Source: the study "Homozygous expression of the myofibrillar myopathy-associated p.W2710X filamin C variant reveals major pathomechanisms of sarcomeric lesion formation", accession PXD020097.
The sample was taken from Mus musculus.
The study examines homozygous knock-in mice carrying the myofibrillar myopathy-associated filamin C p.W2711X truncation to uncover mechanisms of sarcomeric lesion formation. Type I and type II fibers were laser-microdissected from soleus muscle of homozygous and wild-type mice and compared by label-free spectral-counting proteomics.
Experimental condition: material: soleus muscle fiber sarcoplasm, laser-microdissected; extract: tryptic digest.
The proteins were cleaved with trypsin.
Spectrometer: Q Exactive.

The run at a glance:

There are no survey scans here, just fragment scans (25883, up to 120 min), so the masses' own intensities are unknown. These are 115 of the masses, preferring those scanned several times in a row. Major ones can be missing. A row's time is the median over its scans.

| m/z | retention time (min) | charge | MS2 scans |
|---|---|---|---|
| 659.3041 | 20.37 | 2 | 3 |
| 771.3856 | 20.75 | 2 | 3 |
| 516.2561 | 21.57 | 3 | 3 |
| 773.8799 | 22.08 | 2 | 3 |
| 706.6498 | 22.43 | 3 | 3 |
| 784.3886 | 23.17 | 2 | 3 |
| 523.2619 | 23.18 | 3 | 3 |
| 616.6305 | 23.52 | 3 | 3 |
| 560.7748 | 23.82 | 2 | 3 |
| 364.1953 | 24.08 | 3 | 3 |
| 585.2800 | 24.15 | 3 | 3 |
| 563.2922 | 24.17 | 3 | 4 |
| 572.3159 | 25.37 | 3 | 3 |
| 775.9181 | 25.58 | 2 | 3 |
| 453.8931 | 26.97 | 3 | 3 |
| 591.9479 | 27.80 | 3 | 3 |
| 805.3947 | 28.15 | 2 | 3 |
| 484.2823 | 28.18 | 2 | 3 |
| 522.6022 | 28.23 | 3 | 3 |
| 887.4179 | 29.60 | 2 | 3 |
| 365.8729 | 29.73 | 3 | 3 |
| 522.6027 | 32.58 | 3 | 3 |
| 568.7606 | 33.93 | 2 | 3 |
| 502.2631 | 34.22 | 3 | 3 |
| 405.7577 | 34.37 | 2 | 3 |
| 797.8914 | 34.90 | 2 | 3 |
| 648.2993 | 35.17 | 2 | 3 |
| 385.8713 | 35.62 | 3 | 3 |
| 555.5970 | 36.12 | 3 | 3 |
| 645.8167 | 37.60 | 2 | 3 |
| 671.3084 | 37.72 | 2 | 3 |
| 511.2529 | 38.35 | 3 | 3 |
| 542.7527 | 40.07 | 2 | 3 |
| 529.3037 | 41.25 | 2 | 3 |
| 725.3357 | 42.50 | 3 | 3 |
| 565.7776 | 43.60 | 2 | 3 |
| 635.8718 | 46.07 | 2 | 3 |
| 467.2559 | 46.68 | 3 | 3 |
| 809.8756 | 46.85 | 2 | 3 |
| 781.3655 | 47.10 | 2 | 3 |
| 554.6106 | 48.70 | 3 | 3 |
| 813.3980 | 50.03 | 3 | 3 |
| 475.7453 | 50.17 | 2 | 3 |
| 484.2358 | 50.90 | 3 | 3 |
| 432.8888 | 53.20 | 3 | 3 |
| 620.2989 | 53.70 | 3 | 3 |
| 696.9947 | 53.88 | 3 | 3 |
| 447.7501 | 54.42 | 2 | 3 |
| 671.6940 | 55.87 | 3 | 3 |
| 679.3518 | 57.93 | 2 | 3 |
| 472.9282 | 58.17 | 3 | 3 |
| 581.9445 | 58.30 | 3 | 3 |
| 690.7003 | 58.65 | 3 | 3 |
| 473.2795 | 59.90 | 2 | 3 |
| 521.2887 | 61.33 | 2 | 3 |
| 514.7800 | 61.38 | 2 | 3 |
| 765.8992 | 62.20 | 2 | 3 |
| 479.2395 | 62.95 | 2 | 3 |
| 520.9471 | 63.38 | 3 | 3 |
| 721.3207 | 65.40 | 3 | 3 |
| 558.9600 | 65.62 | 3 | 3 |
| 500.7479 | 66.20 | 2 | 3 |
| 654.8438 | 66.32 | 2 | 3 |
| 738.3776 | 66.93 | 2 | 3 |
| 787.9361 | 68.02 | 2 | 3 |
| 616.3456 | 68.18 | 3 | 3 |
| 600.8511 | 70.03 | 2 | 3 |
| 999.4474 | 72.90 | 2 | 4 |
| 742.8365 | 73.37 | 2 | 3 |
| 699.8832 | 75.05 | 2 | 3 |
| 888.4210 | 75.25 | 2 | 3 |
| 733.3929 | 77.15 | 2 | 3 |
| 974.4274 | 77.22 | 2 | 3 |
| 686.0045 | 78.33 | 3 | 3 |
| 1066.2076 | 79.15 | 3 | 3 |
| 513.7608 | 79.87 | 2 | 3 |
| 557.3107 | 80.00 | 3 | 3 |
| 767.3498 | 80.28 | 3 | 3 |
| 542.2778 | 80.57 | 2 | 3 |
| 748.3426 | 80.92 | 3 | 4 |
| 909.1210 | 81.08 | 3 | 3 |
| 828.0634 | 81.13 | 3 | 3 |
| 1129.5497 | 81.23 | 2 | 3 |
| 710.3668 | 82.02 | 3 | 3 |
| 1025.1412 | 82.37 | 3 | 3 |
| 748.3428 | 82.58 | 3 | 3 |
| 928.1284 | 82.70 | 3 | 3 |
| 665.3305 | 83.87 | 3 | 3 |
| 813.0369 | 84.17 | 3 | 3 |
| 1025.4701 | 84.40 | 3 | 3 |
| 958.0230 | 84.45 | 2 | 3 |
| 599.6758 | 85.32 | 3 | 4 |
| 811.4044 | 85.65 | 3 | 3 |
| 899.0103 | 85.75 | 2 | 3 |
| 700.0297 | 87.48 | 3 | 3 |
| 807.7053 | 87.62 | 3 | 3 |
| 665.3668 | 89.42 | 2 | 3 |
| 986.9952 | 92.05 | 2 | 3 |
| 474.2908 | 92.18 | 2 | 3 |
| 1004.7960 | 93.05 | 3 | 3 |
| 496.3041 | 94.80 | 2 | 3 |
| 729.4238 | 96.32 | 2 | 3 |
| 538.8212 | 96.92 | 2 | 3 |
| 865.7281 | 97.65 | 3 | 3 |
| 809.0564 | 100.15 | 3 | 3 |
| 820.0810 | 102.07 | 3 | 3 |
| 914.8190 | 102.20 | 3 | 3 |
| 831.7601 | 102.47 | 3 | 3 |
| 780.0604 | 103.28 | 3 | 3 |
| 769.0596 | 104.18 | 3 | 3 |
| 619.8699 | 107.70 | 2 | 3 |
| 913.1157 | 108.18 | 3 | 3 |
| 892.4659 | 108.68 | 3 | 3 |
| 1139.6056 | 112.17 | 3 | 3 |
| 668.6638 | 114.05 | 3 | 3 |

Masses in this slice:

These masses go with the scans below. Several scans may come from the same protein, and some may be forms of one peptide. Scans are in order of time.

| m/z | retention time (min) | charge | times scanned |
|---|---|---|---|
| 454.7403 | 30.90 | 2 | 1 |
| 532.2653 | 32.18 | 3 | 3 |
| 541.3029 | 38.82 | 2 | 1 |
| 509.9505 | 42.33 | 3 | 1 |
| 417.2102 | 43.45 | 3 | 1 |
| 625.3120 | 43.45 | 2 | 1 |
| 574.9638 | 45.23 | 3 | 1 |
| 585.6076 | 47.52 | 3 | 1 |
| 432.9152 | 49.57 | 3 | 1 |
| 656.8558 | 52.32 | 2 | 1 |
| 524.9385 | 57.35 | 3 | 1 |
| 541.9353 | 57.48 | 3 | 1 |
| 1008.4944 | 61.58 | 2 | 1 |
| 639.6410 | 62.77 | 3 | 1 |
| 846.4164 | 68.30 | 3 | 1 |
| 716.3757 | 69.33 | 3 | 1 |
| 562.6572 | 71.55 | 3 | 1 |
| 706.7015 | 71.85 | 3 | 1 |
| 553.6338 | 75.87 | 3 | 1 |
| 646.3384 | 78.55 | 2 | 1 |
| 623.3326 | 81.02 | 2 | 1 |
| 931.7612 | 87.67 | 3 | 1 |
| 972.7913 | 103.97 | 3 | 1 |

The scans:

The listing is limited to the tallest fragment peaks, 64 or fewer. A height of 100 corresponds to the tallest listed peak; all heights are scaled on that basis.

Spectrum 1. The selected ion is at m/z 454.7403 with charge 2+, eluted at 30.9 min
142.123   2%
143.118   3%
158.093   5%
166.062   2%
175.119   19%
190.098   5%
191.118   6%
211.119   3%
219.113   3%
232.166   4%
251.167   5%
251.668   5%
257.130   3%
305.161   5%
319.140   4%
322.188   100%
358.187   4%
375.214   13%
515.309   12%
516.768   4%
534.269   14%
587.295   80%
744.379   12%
Proposed peptide: FARPDFR (prob. 0.98)
Protein: PRA1 family protein 3 (Arl6ip5, Q8R5J9)
Fragment annotation:
142.123   2% ?
143.118   3% ?
158.093   5% y1-NH3
166.062   2% ?
175.119   19% y1
190.098   5% ?
191.118   6% a2
211.119   3% ?
219.113   3% b2
232.166   4% ?
251.167   5% ?
251.668   5% ?
257.130   3% ?
305.161   5% y2-NH3
319.140   4% ?
322.188   100% y2
358.187   4% b3-NH3
375.214   13% b3
515.309   12% ?
516.768   4% ?
534.269   14% y4
587.295   80% b5
744.379   12% y6-NH3

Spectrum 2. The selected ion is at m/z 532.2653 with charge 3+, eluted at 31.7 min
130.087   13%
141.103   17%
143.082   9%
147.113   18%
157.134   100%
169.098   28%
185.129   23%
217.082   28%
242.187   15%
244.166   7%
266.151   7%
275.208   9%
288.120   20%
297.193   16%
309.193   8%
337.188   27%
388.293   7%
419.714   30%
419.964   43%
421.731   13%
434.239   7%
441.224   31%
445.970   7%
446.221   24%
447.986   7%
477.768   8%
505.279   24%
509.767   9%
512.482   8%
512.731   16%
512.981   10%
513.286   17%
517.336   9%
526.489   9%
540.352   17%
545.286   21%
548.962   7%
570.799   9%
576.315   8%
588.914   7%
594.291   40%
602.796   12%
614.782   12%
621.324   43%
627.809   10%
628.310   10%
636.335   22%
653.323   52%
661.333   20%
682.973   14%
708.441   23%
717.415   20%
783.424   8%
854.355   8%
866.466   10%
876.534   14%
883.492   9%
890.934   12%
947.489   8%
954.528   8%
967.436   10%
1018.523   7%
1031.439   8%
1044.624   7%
Proposed peptide: no reliable match

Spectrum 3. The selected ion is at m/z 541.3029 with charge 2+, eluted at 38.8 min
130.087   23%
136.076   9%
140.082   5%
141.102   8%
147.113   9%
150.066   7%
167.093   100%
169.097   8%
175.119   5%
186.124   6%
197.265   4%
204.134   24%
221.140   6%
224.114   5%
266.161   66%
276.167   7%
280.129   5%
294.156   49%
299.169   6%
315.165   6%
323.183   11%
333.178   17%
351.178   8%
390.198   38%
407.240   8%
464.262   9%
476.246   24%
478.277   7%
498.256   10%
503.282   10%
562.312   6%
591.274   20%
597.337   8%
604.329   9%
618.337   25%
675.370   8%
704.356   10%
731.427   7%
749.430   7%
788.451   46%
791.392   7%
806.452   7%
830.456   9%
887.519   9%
Proposed peptide: H[Carbamidomethyl]VGVISVEGK (prob. 0.45) / [Carbamidomethyl]-HVGVISVEGK (prob. 0.40)
Protein: Kelch-like protein 8 (Klhl8, P59280)
Fragment annotation for the first candidate:
130.087   23% y1-NH3
136.076   9% ?
140.082   5% ?
141.102   8% ?
147.113   9% y1
150.066   7% ?
167.093   100% a1
169.097   8% ?
175.119   5% ?
186.124   6% y2-H2O
197.265   4% ?
204.134   24% y2
221.140   6% ?
224.114   5% ?
266.161   66% a2
276.167   7% ?
280.129   5% ?
294.156   49% b2
299.169   6% ?
315.165   6% y3-H2O
323.183   11% a3
333.178   17% y3
351.178   8% b3
390.198   38% ?
407.240   8% ?
464.262   9% ?
476.246   24% ?
478.277   7% ?
498.256   10% ?
503.282   10% ?
562.312   6% ?
591.274   20% ?
597.337   8% ?
604.329   9% ?
618.337   25% ?
675.370   8% ?
704.356   10% ?
731.427   7% y7
749.430   7% b7
788.451   46% y8
791.392   7% ?
806.452   7% ?
830.456   9% ?
887.519   9% y9

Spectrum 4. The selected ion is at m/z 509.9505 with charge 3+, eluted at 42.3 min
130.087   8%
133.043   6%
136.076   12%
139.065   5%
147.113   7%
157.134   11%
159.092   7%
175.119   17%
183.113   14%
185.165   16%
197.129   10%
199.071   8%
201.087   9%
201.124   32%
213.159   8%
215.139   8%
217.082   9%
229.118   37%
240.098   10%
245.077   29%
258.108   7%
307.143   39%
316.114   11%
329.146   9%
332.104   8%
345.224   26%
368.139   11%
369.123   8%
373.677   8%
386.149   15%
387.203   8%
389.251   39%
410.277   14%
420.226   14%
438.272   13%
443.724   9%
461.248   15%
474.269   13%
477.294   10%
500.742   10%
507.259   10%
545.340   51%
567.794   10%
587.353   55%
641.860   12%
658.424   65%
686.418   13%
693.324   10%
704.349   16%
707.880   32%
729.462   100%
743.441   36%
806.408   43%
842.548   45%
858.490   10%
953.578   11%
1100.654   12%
Proposed peptide: LDEAEQLALK[Formyl]GGKK (prob. 0.45) / LDEAEQIALK[Formyl]GGKK (prob. 0.45)
Protein: Myosin-7 (Myh7, Q91Z83) (or a close relative)
Fragment annotation for the first candidate:
130.087   8% y1-NH3
133.043   6% ?
136.076   12% ?
139.065   5% ?
147.113   7% y1
157.134   11% ?
159.092   7% ?
175.119   17% ?
183.113   14% ?
185.165   16% ?
197.129   10% ?
199.071   8% ?
201.087   9% internal-EA
201.124   32% a2
213.159   8% ?
215.139   8% ?
217.082   9% internal-DE-CO
229.118   37% b2
240.098   10% internal-EQ-H2O
245.077   29% internal-DE
258.108   7% internal-EQ
307.143   39% ?
316.114   11% internal-DEA
329.146   9% internal-AEQ
332.104   8% ?
345.224   26% ?
368.139   11% ?
369.123   8% ?
373.677   8% ?
386.149   15% ?
387.203   8% ?
389.251   39% y4
410.277   14% ?
420.226   14% ?
438.272   13% ?
443.724   9% ?
461.248   15% ?
474.269   13% ?
477.294   10% y9-NH3^2+
500.742   10% ?
507.259   10% ?
545.340   51% y5
567.794   10% ?
587.353   55% ?
641.860   12% y12-NH3^2+
658.424   65% y6
686.418   13% ?
693.324   10% ?
704.349   16% ?
707.880   32% y13^2+
729.462   100% y7
743.441   36% ?
806.408   43% ?
842.548   45% y8
858.490   10% ?
953.578   11% y9-NH3
1100.654   12% ?

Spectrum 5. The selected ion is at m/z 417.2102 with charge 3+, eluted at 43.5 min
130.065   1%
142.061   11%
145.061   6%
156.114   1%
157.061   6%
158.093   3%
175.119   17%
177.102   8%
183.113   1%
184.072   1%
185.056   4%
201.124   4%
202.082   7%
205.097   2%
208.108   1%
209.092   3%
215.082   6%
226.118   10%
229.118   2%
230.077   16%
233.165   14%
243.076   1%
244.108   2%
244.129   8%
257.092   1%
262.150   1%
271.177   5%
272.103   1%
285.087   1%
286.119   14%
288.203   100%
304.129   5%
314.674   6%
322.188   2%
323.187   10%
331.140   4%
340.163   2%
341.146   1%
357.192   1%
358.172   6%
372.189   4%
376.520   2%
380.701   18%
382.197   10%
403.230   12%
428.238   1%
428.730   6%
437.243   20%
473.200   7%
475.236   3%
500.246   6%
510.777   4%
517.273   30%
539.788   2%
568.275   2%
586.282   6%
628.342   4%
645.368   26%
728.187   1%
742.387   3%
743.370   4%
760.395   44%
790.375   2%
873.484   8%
Proposed peptide: DNFAQDLGTLR (prob. 0.85) / another sequence or form (prob. 0.15)
Protein: Glial fibrillary acidic protein (Gfap, P03995)
Fragment annotation:
130.065   1% ?
142.061   11% ?
145.061   6% ?
156.114   1% ?
157.061   6% ?
158.093   3% y1-NH3
175.119   17% y1
177.102   8% ?
183.113   1% ?
184.072   1% ?
185.056   4% ?
201.124   4% ?
202.082   7% a2
205.097   2% ?
208.108   1% ?
209.092   3% ?
215.082   6% ?
226.118   10% ?
229.118   2% ?
230.077   16% b2
233.165   14% ?
243.076   1% ?
244.108   2% ?
244.129   8% ?
257.092   1% ?
262.150   1% ?
271.177   5% y2-NH3
272.103   1% ?
285.087   1% ?
286.119   14% ?
288.203   100% y2
304.129   5% ?
314.674   6% ?
322.188   2% ?
323.187   10% ?
331.140   4% ?
340.163   2% ?
341.146   1% ?
357.192   1% ?
358.172   6% ?
372.189   4% ?
376.520   2% ?
380.701   18% ?
382.197   10% ?
403.230   12% ?
428.238   1% y8-H2O^2+
428.730   6% y8-NH3^2+
437.243   20% y8^2+
473.200   7% ?
475.236   3% ?
500.246   6% ?
510.777   4% y9^2+
517.273   30% ?
539.788   2% ?
568.275   2% ?
586.282   6% ?
628.342   4% ?
645.368   26% ?
728.187   1% ?
742.387   3% ?
743.370   4% ?
760.395   44% ?
790.375   2% ?
873.484   8% y8

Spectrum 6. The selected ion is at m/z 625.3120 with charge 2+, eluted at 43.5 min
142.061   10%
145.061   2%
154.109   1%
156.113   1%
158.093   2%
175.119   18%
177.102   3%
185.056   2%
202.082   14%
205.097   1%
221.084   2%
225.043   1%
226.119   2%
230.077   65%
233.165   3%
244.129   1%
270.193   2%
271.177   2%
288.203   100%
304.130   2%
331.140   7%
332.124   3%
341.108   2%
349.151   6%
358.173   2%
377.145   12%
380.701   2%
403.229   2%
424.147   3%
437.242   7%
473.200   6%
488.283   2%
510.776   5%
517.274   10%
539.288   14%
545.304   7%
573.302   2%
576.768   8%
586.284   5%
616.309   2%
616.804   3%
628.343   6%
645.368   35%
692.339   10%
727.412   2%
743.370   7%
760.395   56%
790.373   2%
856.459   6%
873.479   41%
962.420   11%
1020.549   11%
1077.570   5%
Same neutral mass as scan 5, in a different charge state and at about the same time. Shared peaks include that scan's b2, y1, y2, y8, y8^2+ and y9^2+.
Proposed peptide: DNFAQDLGTLR (prob. 0.90)
Protein: Glial fibrillary acidic protein (Gfap, P03995)
Fragment annotation:
142.061   10% ?
145.061   2% ?
154.109   1% ?
156.113   1% ?
158.093   2% y1-NH3
175.119   18% y1
177.102   3% ?
185.056   2% ?
202.082   14% a2
205.097   1% ?
221.084   2% ?
225.043   1% ?
226.119   2% ?
230.077   65% b2
233.165   3% ?
244.129   1% ?
270.193   2% y2-H2O
271.177   2% y2-NH3
288.203   100% y2
304.130   2% ?
331.140   7% ?
332.124   3% ?
341.108   2% ?
349.151   6% a3
358.173   2% ?
377.145   12% b3
380.701   2% ?
403.229   2% ?
424.147   3% ?
437.242   7% y8^2+
473.200   6% ?
488.283   2% ?
510.776   5% y9^2+
517.274   10% ?
539.288   14% ?
545.304   7% ?
573.302   2% ?
576.768   8% ?
586.284   5% ?
616.309   2% parent-H2O^2+
616.804   3% parent-NH3^2+
628.343   6% ?
645.368   35% ?
692.339   10% ?
727.412   2% ?
743.370   7% ?
760.395   56% ?
790.373   2% ?
856.459   6% y8-NH3
873.479   41% y8
962.420   11% b9
1020.549   11% y9
1077.570   5% ?

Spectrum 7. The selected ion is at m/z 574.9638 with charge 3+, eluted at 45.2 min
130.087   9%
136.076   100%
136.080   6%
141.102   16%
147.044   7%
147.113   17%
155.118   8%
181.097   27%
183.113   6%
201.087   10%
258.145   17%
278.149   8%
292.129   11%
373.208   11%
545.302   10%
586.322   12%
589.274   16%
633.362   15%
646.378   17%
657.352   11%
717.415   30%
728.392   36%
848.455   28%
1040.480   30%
Proposed peptide: [Carbamidomethyl]-KAITDAAM[Oxidation]MAEELKK (prob. 0.65) / another sequence or form (prob. 0.35)
Protein: Myosin-7 (Myh7, Q91Z83) (or a close relative), if the peptide is right
Fragment annotation:
130.087   9% y1-NH3
136.076   100% ?
136.080   6% ?
141.102   16% ?
147.044   7% ?
147.113   17% y1
155.118   8% ?
181.097   27% ?
183.113   6% ?
201.087   10% ?
258.145   17% ?
278.149   8% ?
292.129   11% ?
373.208   11% ?
545.302   10% ?
586.322   12% b5
589.274   16% ?
633.362   15% ?
646.378   17% y5
657.352   11% b6
717.415   30% y6
728.392   36% b7
848.455   28% y7
1040.480   30% ?

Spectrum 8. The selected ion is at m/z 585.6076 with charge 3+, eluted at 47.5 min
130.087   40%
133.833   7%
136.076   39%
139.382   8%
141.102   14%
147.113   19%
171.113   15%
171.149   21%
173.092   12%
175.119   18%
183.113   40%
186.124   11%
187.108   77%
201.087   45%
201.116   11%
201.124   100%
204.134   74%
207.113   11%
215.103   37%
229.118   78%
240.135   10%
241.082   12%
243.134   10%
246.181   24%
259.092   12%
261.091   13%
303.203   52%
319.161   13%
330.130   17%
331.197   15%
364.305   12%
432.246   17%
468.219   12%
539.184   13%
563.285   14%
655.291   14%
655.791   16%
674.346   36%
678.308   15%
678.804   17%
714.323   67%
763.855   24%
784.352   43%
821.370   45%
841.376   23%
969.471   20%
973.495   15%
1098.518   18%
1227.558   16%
Proposed peptide: IDVAEEEKYDMEVK[Carbamidomethyl] (prob. 0.60) / IDVAEEEKYDME[Carbamidomethyl]VK (prob. 0.15) / another sequence or form (prob. 0.25)
Protein: Troponin I, fast skeletal muscle (Tnni2, P13412), if the peptide is right
Fragment annotation for the first candidate:
130.087   40% ?
133.833   7% ?
136.076   39% Imm-Y
139.382   8% ?
141.102   14% ?
147.113   19% ?
171.113   15% internal-VA
171.149   21% ?
173.092   12% internal-AE-CO
175.119   18% ?
183.113   40% ?
186.124   11% y1-H2O
187.108   77% y1-NH3
201.087   45% internal-AE
201.116   11% ?
201.124   100% a2
204.134   74% y1
207.113   11% ?
215.103   37% internal-DV
229.118   78% b2
240.135   10% ?
241.082   12% internal-EE-H2O
243.134   10% ?
246.181   24% ?
259.092   12% internal-EE
261.091   13% internal-ME
303.203   52% y2
319.161   13% ?
330.130   17% internal-AEE
331.197   15% ?
364.305   12% ?
432.246   17% y3
468.219   12% ?
539.184   13% internal-YDME
563.285   14% y4
655.291   14% ?
655.791   16% ?
674.346   36% ?
678.308   15% y5
678.804   17% y10^2+
714.323   67% y11^2+
763.855   24% y12^2+
784.352   43% ?
821.370   45% y13^2+
841.376   23% y6
969.471   20% y7
973.495   15% ?
1098.518   18% y8
1227.558   16% y9

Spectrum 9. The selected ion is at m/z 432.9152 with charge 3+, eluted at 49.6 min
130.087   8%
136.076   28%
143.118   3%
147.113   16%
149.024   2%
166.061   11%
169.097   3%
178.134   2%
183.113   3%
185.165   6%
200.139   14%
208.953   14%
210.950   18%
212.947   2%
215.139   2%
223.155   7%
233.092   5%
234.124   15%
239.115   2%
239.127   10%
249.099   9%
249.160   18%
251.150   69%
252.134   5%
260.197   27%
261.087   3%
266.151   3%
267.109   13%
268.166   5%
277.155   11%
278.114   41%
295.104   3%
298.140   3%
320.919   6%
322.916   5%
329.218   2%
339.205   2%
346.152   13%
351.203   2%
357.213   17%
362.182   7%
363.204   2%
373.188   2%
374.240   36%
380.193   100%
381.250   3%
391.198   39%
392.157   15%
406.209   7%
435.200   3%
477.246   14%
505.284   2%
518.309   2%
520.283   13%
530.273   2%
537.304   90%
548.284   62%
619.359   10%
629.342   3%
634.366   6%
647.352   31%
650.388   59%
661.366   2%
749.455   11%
Proposed peptide: LHEPAVLYNLK (prob. 0.99)
Protein: Myosin-7 (Myh7, Q91Z83) (or a close relative)
Fragment annotation:
130.087   8% y1-NH3
136.076   28% Imm-Y
143.118   3% ?
147.113   16% y1
149.024   2% ?
166.061   11% ?
169.097   3% internal-PA
178.134   2% ?
183.113   3% ?
185.165   6% ?
200.139   14% ?
208.953   14% ?
210.950   18% ?
212.947   2% ?
215.139   2% ?
223.155   7% a2
233.092   5% ?
234.124   15% ?
239.115   2% internal-HE-CO
239.127   10% b4^2+
249.099   9% internal-HE-H2O
249.160   18% internal-LY-CO
251.150   69% b2
252.134   5% ?
260.197   27% y2
261.087   3% ?
266.151   3% ?
267.109   13% internal-HE
268.166   5% internal-PAV
277.155   11% internal-LY
278.114   41% internal-YN
295.104   3% ?
298.140   3% internal-EPA
320.919   6% ?
322.916   5% ?
329.218   2% ?
339.205   2% ?
346.152   13% ?
351.203   2% ?
357.213   17% y3-NH3
362.182   7% b3-H2O
363.204   2% ?
373.188   2% ?
374.240   36% y3
380.193   100% b3
381.250   3% internal-PAVL
391.198   39% internal-LYN
392.157   15% ?
406.209   7% ?
435.200   3% internal-HEPA
477.246   14% b4
505.284   2% ?
518.309   2% ?
520.283   13% ?
530.273   2% b5-H2O
537.304   90% y4
548.284   62% b5
619.359   10% a6
629.342   3% b6-H2O
634.366   6% ?
647.352   31% b6
650.388   59% y5
661.366   2% ?
749.455   11% y6

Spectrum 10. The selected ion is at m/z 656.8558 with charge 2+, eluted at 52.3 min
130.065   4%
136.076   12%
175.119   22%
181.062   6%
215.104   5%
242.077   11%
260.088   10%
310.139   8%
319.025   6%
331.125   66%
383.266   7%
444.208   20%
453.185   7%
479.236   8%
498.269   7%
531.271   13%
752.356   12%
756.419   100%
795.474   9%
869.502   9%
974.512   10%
Proposed peptide: [Formyl]-SSGALLPKPQMR (prob. 0.85) / another sequence or form (prob. 0.15)
Protein: Cytochrome c oxidase subunit 6C (Cox6c, Q9CPQ1)
Fragment annotation:
130.065   4% ?
136.076   12% ?
175.119   22% y1
181.062   6% ?
215.104   5% ?
242.077   11% b3-H2O
260.088   10% b3
310.139   8% ?
319.025   6% ?
331.125   66% b4
383.266   7% ?
444.208   20% b5
453.185   7% ?
479.236   8% ?
498.269   7% ?
531.271   13% y4
752.356   12% ?
756.419   100% y6
795.474   9% ?
869.502   9% y7
974.512   10% ?

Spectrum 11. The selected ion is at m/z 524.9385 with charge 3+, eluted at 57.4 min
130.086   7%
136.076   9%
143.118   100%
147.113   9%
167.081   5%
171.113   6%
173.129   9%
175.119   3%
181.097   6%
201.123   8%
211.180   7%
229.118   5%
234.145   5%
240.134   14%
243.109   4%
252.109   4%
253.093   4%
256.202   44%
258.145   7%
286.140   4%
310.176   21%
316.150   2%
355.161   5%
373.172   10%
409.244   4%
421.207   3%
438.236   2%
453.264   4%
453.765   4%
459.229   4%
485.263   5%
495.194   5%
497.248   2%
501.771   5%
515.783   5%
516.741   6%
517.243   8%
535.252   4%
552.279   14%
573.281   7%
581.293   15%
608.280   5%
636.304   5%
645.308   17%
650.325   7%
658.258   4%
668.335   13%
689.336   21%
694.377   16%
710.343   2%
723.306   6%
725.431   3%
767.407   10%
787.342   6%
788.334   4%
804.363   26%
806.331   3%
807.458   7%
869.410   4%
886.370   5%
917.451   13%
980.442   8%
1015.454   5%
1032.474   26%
Proposed peptide: [Carbamidomethyl]-LLGSLDIDHNQYK (prob. 0.90)
Protein: Myosin-7 (Myh7, Q91Z83) (or a close relative)
Fragment annotation:
130.086   7% y1-NH3
136.076   9% Imm-Y
143.118   100% a1
147.113   9% y1
167.081   5% ?
171.113   6% b1
173.129   9% internal-SL-CO
175.119   3% ?
181.097   6% ?
201.123   8% internal-SL
211.180   7% ?
229.118   5% internal-LD
234.145   5% ?
240.134   14% internal-LGS-H2O
243.109   4% internal-NQ
252.109   4% internal-HN
253.093   4% internal-DH
256.202   44% a2
258.145   7% internal-LGS
286.140   4% ?
310.176   21% y2
316.150   2% internal-SLD
355.161   5% ?
373.172   10% internal-GSLD
409.244   4% ?
421.207   3% y3-NH3
438.236   2% y3
453.264   4% ?
453.765   4% ?
459.229   4% y7^2+
485.263   5% ?
495.194   5% internal-DHNQ
497.248   2% ?
501.771   5% ?
515.783   5% ?
516.741   6% y8^2+
517.243   8% ?
535.252   4% y4-NH3
552.279   14% y4
573.281   7% y9^2+
581.293   15% ?
608.280   5% y10-NH3^2+
636.304   5% y11-H2O^2+
645.308   17% y11^2+
650.325   7% ?
658.258   4% ?
668.335   13% ?
689.336   21% y5
694.377   16% ?
710.343   2% ?
723.306   6% ?
725.431   3% ?
767.407   10% ?
787.342   6% y6-NH3
788.334   4% ?
804.363   26% y6
806.331   3% ?
807.458   7% ?
869.410   4% ?
886.370   5% ?
917.451   13% y7
980.442   8% ?
1015.454   5% y8-NH3
1032.474   26% y8

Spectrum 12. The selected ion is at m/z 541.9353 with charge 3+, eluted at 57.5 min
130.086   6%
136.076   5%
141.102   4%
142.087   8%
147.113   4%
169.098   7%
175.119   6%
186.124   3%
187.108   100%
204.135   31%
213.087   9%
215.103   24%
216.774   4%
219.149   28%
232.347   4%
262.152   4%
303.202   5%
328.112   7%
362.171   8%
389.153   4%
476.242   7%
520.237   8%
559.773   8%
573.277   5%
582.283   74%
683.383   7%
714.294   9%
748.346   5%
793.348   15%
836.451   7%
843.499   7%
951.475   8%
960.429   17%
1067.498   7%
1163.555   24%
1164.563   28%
Proposed peptide: DVFVPDDKEEFVK[Carbamidomethyl] (prob. 0.60) / another sequence or form (prob. 0.40)
Protein: Myosin-7 (Myh7, Q91Z83), if the peptide is right
Fragment annotation:
130.086   6% ?
136.076   5% ?
141.102   4% ?
142.087   8% ?
147.113   4% ?
169.098   7% ?
175.119   6% ?
186.124   3% y1-H2O
187.108   100% a2
204.135   31% y1
213.087   9% internal-PD
215.103   24% b2
216.774   4% ?
219.149   28% ?
232.347   4% ?
262.152   4% ?
303.202   5% y2
328.112   7% internal-PDD
362.171   8% b3
389.153   4% ?
476.242   7% y7^2+
520.237   8% ?
559.773   8% ?
573.277   5% y9-H2O^2+
582.283   74% y9^2+
683.383   7% ?
714.294   9% internal-PDDKEE
748.346   5% ?
793.348   15% ?
836.451   7% y6
843.499   7% ?
951.475   8% y7
960.429   17% ?
1067.498   7% ?
1163.555   24% y9
1164.563   28% y9 iso1

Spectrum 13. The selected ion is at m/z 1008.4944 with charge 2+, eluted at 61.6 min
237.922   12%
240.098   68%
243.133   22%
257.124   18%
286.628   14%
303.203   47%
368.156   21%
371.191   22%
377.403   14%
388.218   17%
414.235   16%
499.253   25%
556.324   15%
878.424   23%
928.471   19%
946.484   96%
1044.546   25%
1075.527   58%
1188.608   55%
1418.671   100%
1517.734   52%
Proposed peptide: LEQQVDDLEGSLEQEK[Formyl]K (prob. 0.85) / another sequence or form (prob. 0.15)
Protein: Myosin-7 (Myh7, Q91Z83) (or a close relative)
Fragment annotation:
237.922   12% ?
240.098   68% ?
243.133   22% b2
257.124   18% internal-QQ
286.628   14% ?
303.203   47% y2
368.156   21% ?
371.191   22% b3
377.403   14% ?
388.218   17% ?
414.235   16% y3-H2O
499.253   25% b4
556.324   15% ?
878.424   23% y15-H2O^2+
928.471   19% y8-H2O
946.484   96% y8
1044.546   25% ?
1075.527   58% y9
1188.608   55% y10
1418.671   100% y12
1517.734   52% y13

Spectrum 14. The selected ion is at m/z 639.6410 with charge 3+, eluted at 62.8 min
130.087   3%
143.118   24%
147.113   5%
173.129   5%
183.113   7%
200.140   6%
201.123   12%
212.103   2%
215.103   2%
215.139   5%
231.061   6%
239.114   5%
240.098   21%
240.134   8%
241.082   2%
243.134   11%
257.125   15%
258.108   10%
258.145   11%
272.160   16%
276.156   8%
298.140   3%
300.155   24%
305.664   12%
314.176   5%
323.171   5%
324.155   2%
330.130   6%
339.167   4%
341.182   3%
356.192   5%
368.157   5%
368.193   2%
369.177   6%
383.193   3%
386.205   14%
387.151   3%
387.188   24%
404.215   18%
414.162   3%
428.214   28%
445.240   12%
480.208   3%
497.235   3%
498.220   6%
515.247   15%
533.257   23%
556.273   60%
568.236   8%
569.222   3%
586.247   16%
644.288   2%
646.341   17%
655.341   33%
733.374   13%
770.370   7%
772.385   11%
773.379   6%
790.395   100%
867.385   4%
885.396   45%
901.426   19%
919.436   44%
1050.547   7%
Proposed peptide: [Carbamidomethyl]-LEQQVDDLEGSLEQEK (prob. 0.75) / another sequence or form (prob. 0.25)
Protein: Myosin-7 (Myh7, Q91Z83) (or a close relative), if the peptide is right
Fragment annotation:
130.087   3% y1-NH3
143.118   24% a1
147.113   5% y1
173.129   5% internal-SL-CO
183.113   7% internal-SL-H2O
200.140   6% ?
201.123   12% internal-SL
212.103   2% ?
215.103   2% internal-VD
215.139   5% internal-LE-CO
231.061   6% internal-DD
239.114   5% ?
240.098   21% internal-EQ-H2O
240.134   8% ?
241.082   2% ?
243.134   11% internal-LE
257.125   15% internal-QQ
258.108   10% internal-EQ
258.145   11% y2-H2O
272.160   16% a2
276.156   8% y2
298.140   3% ?
300.155   24% b2
305.664   12% ?
314.176   5% ?
323.171   5% ?
324.155   2% ?
330.130   6% internal-VDD
339.167   4% ?
341.182   3% ?
356.192   5% internal-QQV
368.157   5% ?
368.193   2% ?
369.177   6% ?
383.193   3% ?
386.205   14% y3-H2O
387.151   3% internal-EQE
387.188   24% y3-NH3
404.215   18% y3
414.162   3% ?
428.214   28% b3
445.240   12% ?
480.208   3% ?
497.235   3% y13^3+
498.220   6% ?
515.247   15% y4-H2O
533.257   23% y4
556.273   60% b4
568.236   8% ?
569.222   3% ?
586.247   16% ?
644.288   2% ?
646.341   17% y5
655.341   33% b5
733.374   13% y6
770.370   7% b6
772.385   11% y7-H2O
773.379   6% ?
790.395   100% y7
867.385   4% b7-H2O
885.396   45% b7
901.426   19% y8-H2O
919.436   44% y8
1050.547   7% ?

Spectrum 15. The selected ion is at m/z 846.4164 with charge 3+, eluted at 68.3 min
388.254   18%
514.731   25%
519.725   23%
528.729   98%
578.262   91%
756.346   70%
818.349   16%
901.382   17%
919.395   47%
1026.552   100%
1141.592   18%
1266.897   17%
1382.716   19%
Proposed peptide: RADSSDWTHVLQDPVAAGAGDAGLK (prob. 0.90)
Protein: Junctional sarcoplasmic reticulum protein 1 (Jsrp1, Q3MI48)
Fragment annotation:
388.254   18% y4
514.731   25% ?
519.725   23% b9-H2O^2+
528.729   98% b9^2+
578.262   91% b10^2+
756.346   70% b13^2+
818.349   16% b7
901.382   17% b8-H2O
919.395   47% b8
1026.552   100% y12
1141.592   18% y13
1266.897   17% ?
1382.716   19% y15

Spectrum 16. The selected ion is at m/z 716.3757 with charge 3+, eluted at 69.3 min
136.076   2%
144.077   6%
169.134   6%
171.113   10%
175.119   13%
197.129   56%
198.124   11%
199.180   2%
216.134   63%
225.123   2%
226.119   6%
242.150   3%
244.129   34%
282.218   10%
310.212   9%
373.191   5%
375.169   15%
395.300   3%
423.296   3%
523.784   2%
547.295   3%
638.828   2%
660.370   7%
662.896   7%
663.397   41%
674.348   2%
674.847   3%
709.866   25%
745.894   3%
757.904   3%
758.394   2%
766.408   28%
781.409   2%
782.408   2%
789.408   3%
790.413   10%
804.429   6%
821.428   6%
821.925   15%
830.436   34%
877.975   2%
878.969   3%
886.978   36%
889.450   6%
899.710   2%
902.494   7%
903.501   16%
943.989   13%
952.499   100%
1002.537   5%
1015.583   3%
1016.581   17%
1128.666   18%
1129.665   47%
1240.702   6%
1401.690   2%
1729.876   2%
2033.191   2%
Proposed peptide: [Carbamidomethyl]-SVMLQIAATELEKEESRR (prob. 0.70) / another sequence or form (prob. 0.30)
Protein: Troponin I, fast skeletal muscle (Tnni2, P13412), if the peptide is right
Fragment annotation:
136.076   2% ?
144.077   6% ?
169.134   6% ?
171.113   10% ?
175.119   13% y1
197.129   56% ?
198.124   11% ?
199.180   2% ?
216.134   63% a2
225.123   2% ?
226.119   6% b2-H2O
242.150   3% internal-LQ
244.129   34% b2
282.218   10% ?
310.212   9% ?
373.191   5% internal-MLQ
375.169   15% b3
395.300   3% ?
423.296   3% ?
523.784   2% y8^2+
547.295   3% y4
638.828   2% y10^2+
660.370   7% ?
662.896   7% ?
663.397   41% ?
674.348   2% y11^2+
674.847   3% y11^2+ iso1
709.866   25% y12^2+
745.894   3% ?
757.904   3% ?
758.394   2% ?
766.408   28% y13^2+
781.409   2% ?
782.408   2% ?
789.408   3% ?
790.413   10% ?
804.429   6% y6
821.428   6% y14-H2O^2+
821.925   15% y14-NH3^2+
830.436   34% y14^2+
877.975   2% y15-H2O^2+
878.969   3% ?
886.978   36% y15^2+
889.450   6% ?
899.710   2% ?
902.494   7% ?
903.501   16% ?
943.989   13% y16-NH3^2+
952.499   100% y16^2+
1002.537   5% ?
1015.583   3% ?
1016.581   17% ?
1128.666   18% ?
1129.665   47% ?
1240.702   6% ?
1401.690   2% y12-NH3
1729.876   2% b15
2033.191   2% ?

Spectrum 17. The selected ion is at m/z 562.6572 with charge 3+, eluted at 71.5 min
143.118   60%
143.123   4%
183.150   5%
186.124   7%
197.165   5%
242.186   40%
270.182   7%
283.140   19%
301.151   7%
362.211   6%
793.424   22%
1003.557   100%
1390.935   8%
Proposed peptide: KLVVENM[Oxidation]DILVQIR (prob. 0.40) / another sequence or form (prob. 0.60)
Protein: Nck-associated protein 1-like (Nckap1l, Q8K1X4), if the peptide is right
Fragment annotation:
143.118   60% ?
143.123   4% ?
183.150   5% ?
186.124   7% ?
197.165   5% ?
242.186   40% b2
270.182   7% ?
283.140   19% ?
301.151   7% ?
362.211   6% ?
793.424   22% ?
1003.557   100% y8
1390.935   8% ?

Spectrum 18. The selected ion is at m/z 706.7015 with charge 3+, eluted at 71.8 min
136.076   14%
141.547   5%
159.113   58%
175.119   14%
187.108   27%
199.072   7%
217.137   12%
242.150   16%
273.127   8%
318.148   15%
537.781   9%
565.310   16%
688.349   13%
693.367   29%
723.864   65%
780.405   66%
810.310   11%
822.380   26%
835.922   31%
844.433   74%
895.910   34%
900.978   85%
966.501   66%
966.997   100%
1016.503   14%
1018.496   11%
Proposed peptide: SVMLQIAATELEK[Formyl]EESRR (prob. 0.30) / another sequence or form (prob. 0.70)
Protein: Troponin I, fast skeletal muscle (Tnni2, P13412), if the peptide is right
Fragment annotation:
136.076   14% ?
141.547   5% ?
159.113   58% a2
175.119   14% y1
187.108   27% b2
199.072   7% ?
217.137   12% ?
242.150   16% internal-LQ
273.127   8% ?
318.148   15% b3
537.781   9% y8^2+
565.310   16% ?
688.349   13% y11^2+
693.367   29% ?
723.864   65% y12^2+
780.405   66% y13^2+
810.310   11% ?
822.380   26% ?
835.922   31% y14-NH3^2+
844.433   74% y14^2+
895.910   34% ?
900.978   85% y15^2+
966.501   66% y16^2+
966.997   100% y16^2+ iso1
1016.503   14% ?
1018.496   11% ?

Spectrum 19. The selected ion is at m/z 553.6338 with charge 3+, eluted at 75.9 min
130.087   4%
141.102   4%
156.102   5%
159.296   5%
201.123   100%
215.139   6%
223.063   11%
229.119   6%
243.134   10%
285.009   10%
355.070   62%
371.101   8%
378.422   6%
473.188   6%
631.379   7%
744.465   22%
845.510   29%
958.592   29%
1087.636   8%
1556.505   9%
Proposed peptide: DIDDLELTLAK[Carbamidomethyl]VEK (prob. 0.20) / DIDDLELTLAKVE[Carbamidomethyl]K (prob. 0.20) / another sequence or form (prob. 0.60)
Protein: Myosin-7 (Myh7, Q91Z83) (or a close relative), if the peptide is right
Fragment annotation for the first candidate:
130.087   4% y1-NH3
141.102   4% ?
156.102   5% ?
159.296   5% ?
201.123   100% a2
215.139   6% internal-LT
223.063   11% ?
229.119   6% b2
243.134   10% internal-LE
285.009   10% ?
355.070   62% ?
371.101   8% ?
378.422   6% ?
473.188   6% internal-DDLE
631.379   7% y5
744.465   22% y6
845.510   29% y7
958.592   29% y8
1087.636   8% y9
1556.505   9% ?

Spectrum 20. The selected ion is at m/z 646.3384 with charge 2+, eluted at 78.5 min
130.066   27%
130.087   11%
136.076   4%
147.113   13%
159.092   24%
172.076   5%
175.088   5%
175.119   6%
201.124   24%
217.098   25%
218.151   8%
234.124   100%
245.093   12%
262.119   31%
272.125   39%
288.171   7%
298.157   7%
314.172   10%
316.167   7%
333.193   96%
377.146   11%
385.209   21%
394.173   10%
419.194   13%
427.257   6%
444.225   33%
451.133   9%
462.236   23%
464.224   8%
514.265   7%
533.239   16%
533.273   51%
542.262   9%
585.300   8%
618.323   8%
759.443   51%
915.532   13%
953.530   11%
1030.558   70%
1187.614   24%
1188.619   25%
Proposed peptide: NFDK[Formyl]ILAEWK (prob. 0.90)
Protein: Myosin-7 (Myh7, Q91Z83) (or a close relative)
Fragment annotation:
130.066   27% ?
130.087   11% y1-NH3
136.076   4% ?
147.113   13% y1
159.092   24% Imm-W
172.076   5% ?
175.088   5% ?
175.119   6% ?
201.124   24% ?
217.098   25% ?
218.151   8% ?
234.124   100% a2
245.093   12% b2-NH3
262.119   31% b2
272.125   39% internal-DK[Formyl]
288.171   7% ?
298.157   7% ?
314.172   10% internal-LAE
316.167   7% y2-NH3
333.193   96% y2
377.146   11% b3
385.209   21% internal-DK[Formyl]I
394.173   10% ?
419.194   13% internal-FDK[Formyl]
427.257   6% internal-ILAE
444.225   33% y3-H2O
451.133   9% ?
462.236   23% y3
464.224   8% ?
514.265   7% ?
533.239   16% b4
533.273   51% y4
542.262   9% ?
585.300   8% ?
618.323   8% ?
759.443   51% y6
915.532   13% y7
953.530   11% ?
1030.558   70% y8
1187.614   24% ?
1188.619   25% ?

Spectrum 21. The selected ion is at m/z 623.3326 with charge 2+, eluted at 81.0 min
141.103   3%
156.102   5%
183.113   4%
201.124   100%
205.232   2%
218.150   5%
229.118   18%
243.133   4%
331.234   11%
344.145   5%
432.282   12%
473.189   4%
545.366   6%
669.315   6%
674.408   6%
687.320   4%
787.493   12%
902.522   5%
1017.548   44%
Proposed peptide: DIDDLELTLAK (prob. 0.99)
Protein: Myosin-7 (Myh7, Q91Z83) (or a close relative)
Fragment annotation:
141.103   3% ?
156.102   5% ?
183.113   4% ?
201.124   100% a2
205.232   2% ?
218.150   5% y2
229.118   18% b2
243.133   4% internal-LE
331.234   11% y3
344.145   5% b3
432.282   12% y4
473.189   4% internal-DDLE
545.366   6% y5
669.315   6% ?
674.408   6% y6
687.320   4% ?
787.493   12% y7
902.522   5% y8
1017.548   44% y9

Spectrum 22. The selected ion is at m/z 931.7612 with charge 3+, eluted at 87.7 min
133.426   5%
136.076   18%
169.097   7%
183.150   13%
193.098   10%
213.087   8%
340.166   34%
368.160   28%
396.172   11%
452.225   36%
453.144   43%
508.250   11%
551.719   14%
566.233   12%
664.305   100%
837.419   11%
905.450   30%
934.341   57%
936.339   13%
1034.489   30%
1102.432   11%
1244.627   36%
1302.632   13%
Proposed peptide: [Carbamidomethyl]-YFYDQC[Carbamidomethyl]PAVAGYGPIEQLPDYNR (prob. 0.40) / another sequence or form (prob. 0.60)
Protein: Cytochrome b-c1 complex subunit 1, mitochondrial (Uqcrc1, Q9CZ13), if the peptide is right
Fragment annotation:
133.426   5% ?
136.076   18% Imm-Y
169.097   7% internal-PA
183.150   13% ?
193.098   10% a1
213.087   8% internal-PD
340.166   34% a2
368.160   28% b2
396.172   11% ?
452.225   36% y3
453.144   43% ?
508.250   11% ?
551.719   14% ?
566.233   12% ?
664.305   100% y5
837.419   11% y15-H2O^2+
905.450   30% y7
934.341   57% b6
936.339   13% ?
1034.489   30% y8
1102.432   11% b8
1244.627   36% y10
1302.632   13% ?

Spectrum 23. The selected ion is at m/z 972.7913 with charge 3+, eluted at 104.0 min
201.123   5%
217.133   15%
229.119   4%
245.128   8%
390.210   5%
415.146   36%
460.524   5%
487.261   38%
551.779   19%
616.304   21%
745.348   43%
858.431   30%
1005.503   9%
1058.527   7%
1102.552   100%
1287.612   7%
Proposed peptide: GLEDLDGGLGSC[Carbamidomethyl]LPSDDLPFLEEPASGR (prob. 0.90)
Protein: Junctional sarcoplasmic reticulum protein 1 (Jsrp1, Q3MI48)
Fragment annotation:
201.123   5% internal-DL-CO
217.133   15% internal-PF-CO
229.119   4% internal-DL
245.128   8% internal-PF
390.210   5% y4
415.146   36% internal-PSDD
460.524   5% ?
487.261   38% y5
551.779   19% y10^2+
616.304   21% y6
745.348   43% y7
858.431   30% y8
1005.503   9% y9
1058.527   7% ?
1102.552   100% y10
1287.612   7% ?

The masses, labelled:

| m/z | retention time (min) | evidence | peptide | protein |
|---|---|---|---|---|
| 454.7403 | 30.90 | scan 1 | FARPDFR | Arl6ip5 |
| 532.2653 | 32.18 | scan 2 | unknown | - |
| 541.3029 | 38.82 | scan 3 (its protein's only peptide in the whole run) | H[Carbamidomethyl]VGVISVEGK (site uncertain) | Klhl8 (rests on one peptide) |
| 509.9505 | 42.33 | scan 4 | LDEAEQLALK[Formyl]GGKK (I or L uncertain) | Myh7 (or a close relative) |
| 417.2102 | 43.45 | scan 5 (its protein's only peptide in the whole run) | DNFAQDLGTLR | Gfap (rests on one peptide) |
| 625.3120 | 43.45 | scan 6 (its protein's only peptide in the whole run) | DNFAQDLGTLR | Gfap (rests on one peptide) |
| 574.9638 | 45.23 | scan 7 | [Carbamidomethyl]-KAITDAAM[Oxidation]MAEELKK (uncertain) | Myh7 (or a close relative), if the peptide is right |
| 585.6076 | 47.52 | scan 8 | IDVAEEEKYDMEVK[Carbamidomethyl] (uncertain) | Tnni2, if the peptide is right |
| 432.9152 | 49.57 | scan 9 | LHEPAVLYNLK | Myh7 (or a close relative) |
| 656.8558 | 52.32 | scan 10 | [Formyl]-SSGALLPKPQMR | Cox6c |
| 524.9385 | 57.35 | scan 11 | [Carbamidomethyl]-LLGSLDIDHNQYK | Myh7 (or a close relative) |
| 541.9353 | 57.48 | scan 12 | DVFVPDDKEEFVK[Carbamidomethyl] (uncertain) | Myh7, if the peptide is right |
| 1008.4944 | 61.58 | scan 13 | LEQQVDDLEGSLEQEK[Formyl]K | Myh7 (or a close relative) |
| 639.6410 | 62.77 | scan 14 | [Carbamidomethyl]-LEQQVDDLEGSLEQEK (uncertain) | Myh7 (or a close relative), if the peptide is right |
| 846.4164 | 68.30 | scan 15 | RADSSDWTHVLQDPVAAGAGDAGLK | Jsrp1 |
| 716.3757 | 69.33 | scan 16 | [Carbamidomethyl]-SVMLQIAATELEKEESRR (uncertain) | Tnni2, if the peptide is right |
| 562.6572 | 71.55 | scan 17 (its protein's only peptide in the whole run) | KLVVENM[Oxidation]DILVQIR (only a guess) | Nckap1l, if the peptide is right (rests on one peptide) |
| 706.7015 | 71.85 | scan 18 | SVMLQIAATELEK[Formyl]EESRR (only a guess) | Tnni2, if the peptide is right |
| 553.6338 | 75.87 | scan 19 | DIDDLELTLAK[Carbamidomethyl]VEK (only a guess) | Myh7 (or a close relative), if the peptide is right |
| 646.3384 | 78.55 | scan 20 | NFDK[Formyl]ILAEWK | Myh7 (or a close relative) |
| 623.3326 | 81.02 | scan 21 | DIDDLELTLAK | Myh7 (or a close relative) |
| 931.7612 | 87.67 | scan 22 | [Carbamidomethyl]-YFYDQC[Carbamidomethyl]PAVAGYGPIEQLPDYNR (only a guess) | Uqcrc1, if the peptide is right |
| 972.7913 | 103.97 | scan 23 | GLEDLDGGLGSC[Carbamidomethyl]LPSDDLPFLEEPASGR | Jsrp1 |

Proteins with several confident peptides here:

- Scans 4, 9, 11, 13, 20 and 21: 6 peptides of Myosin-7 (Myh7, Q91Z83). These scans cover residues 96-106, 745-757, 953-963, 1027-1043, 1448-1457 and 1797-1810 of its 1935 residues. Each could also come from a close relative. Scans 7, 12, 14 and 19 may belong here too.
- Scans 15 and 23: 2 peptides of Junctional sarcoplasmic reticulum protein 1 (Jsrp1, Q3MI48). These scans cover residues 5-32 and 44-68 of its 332 residues.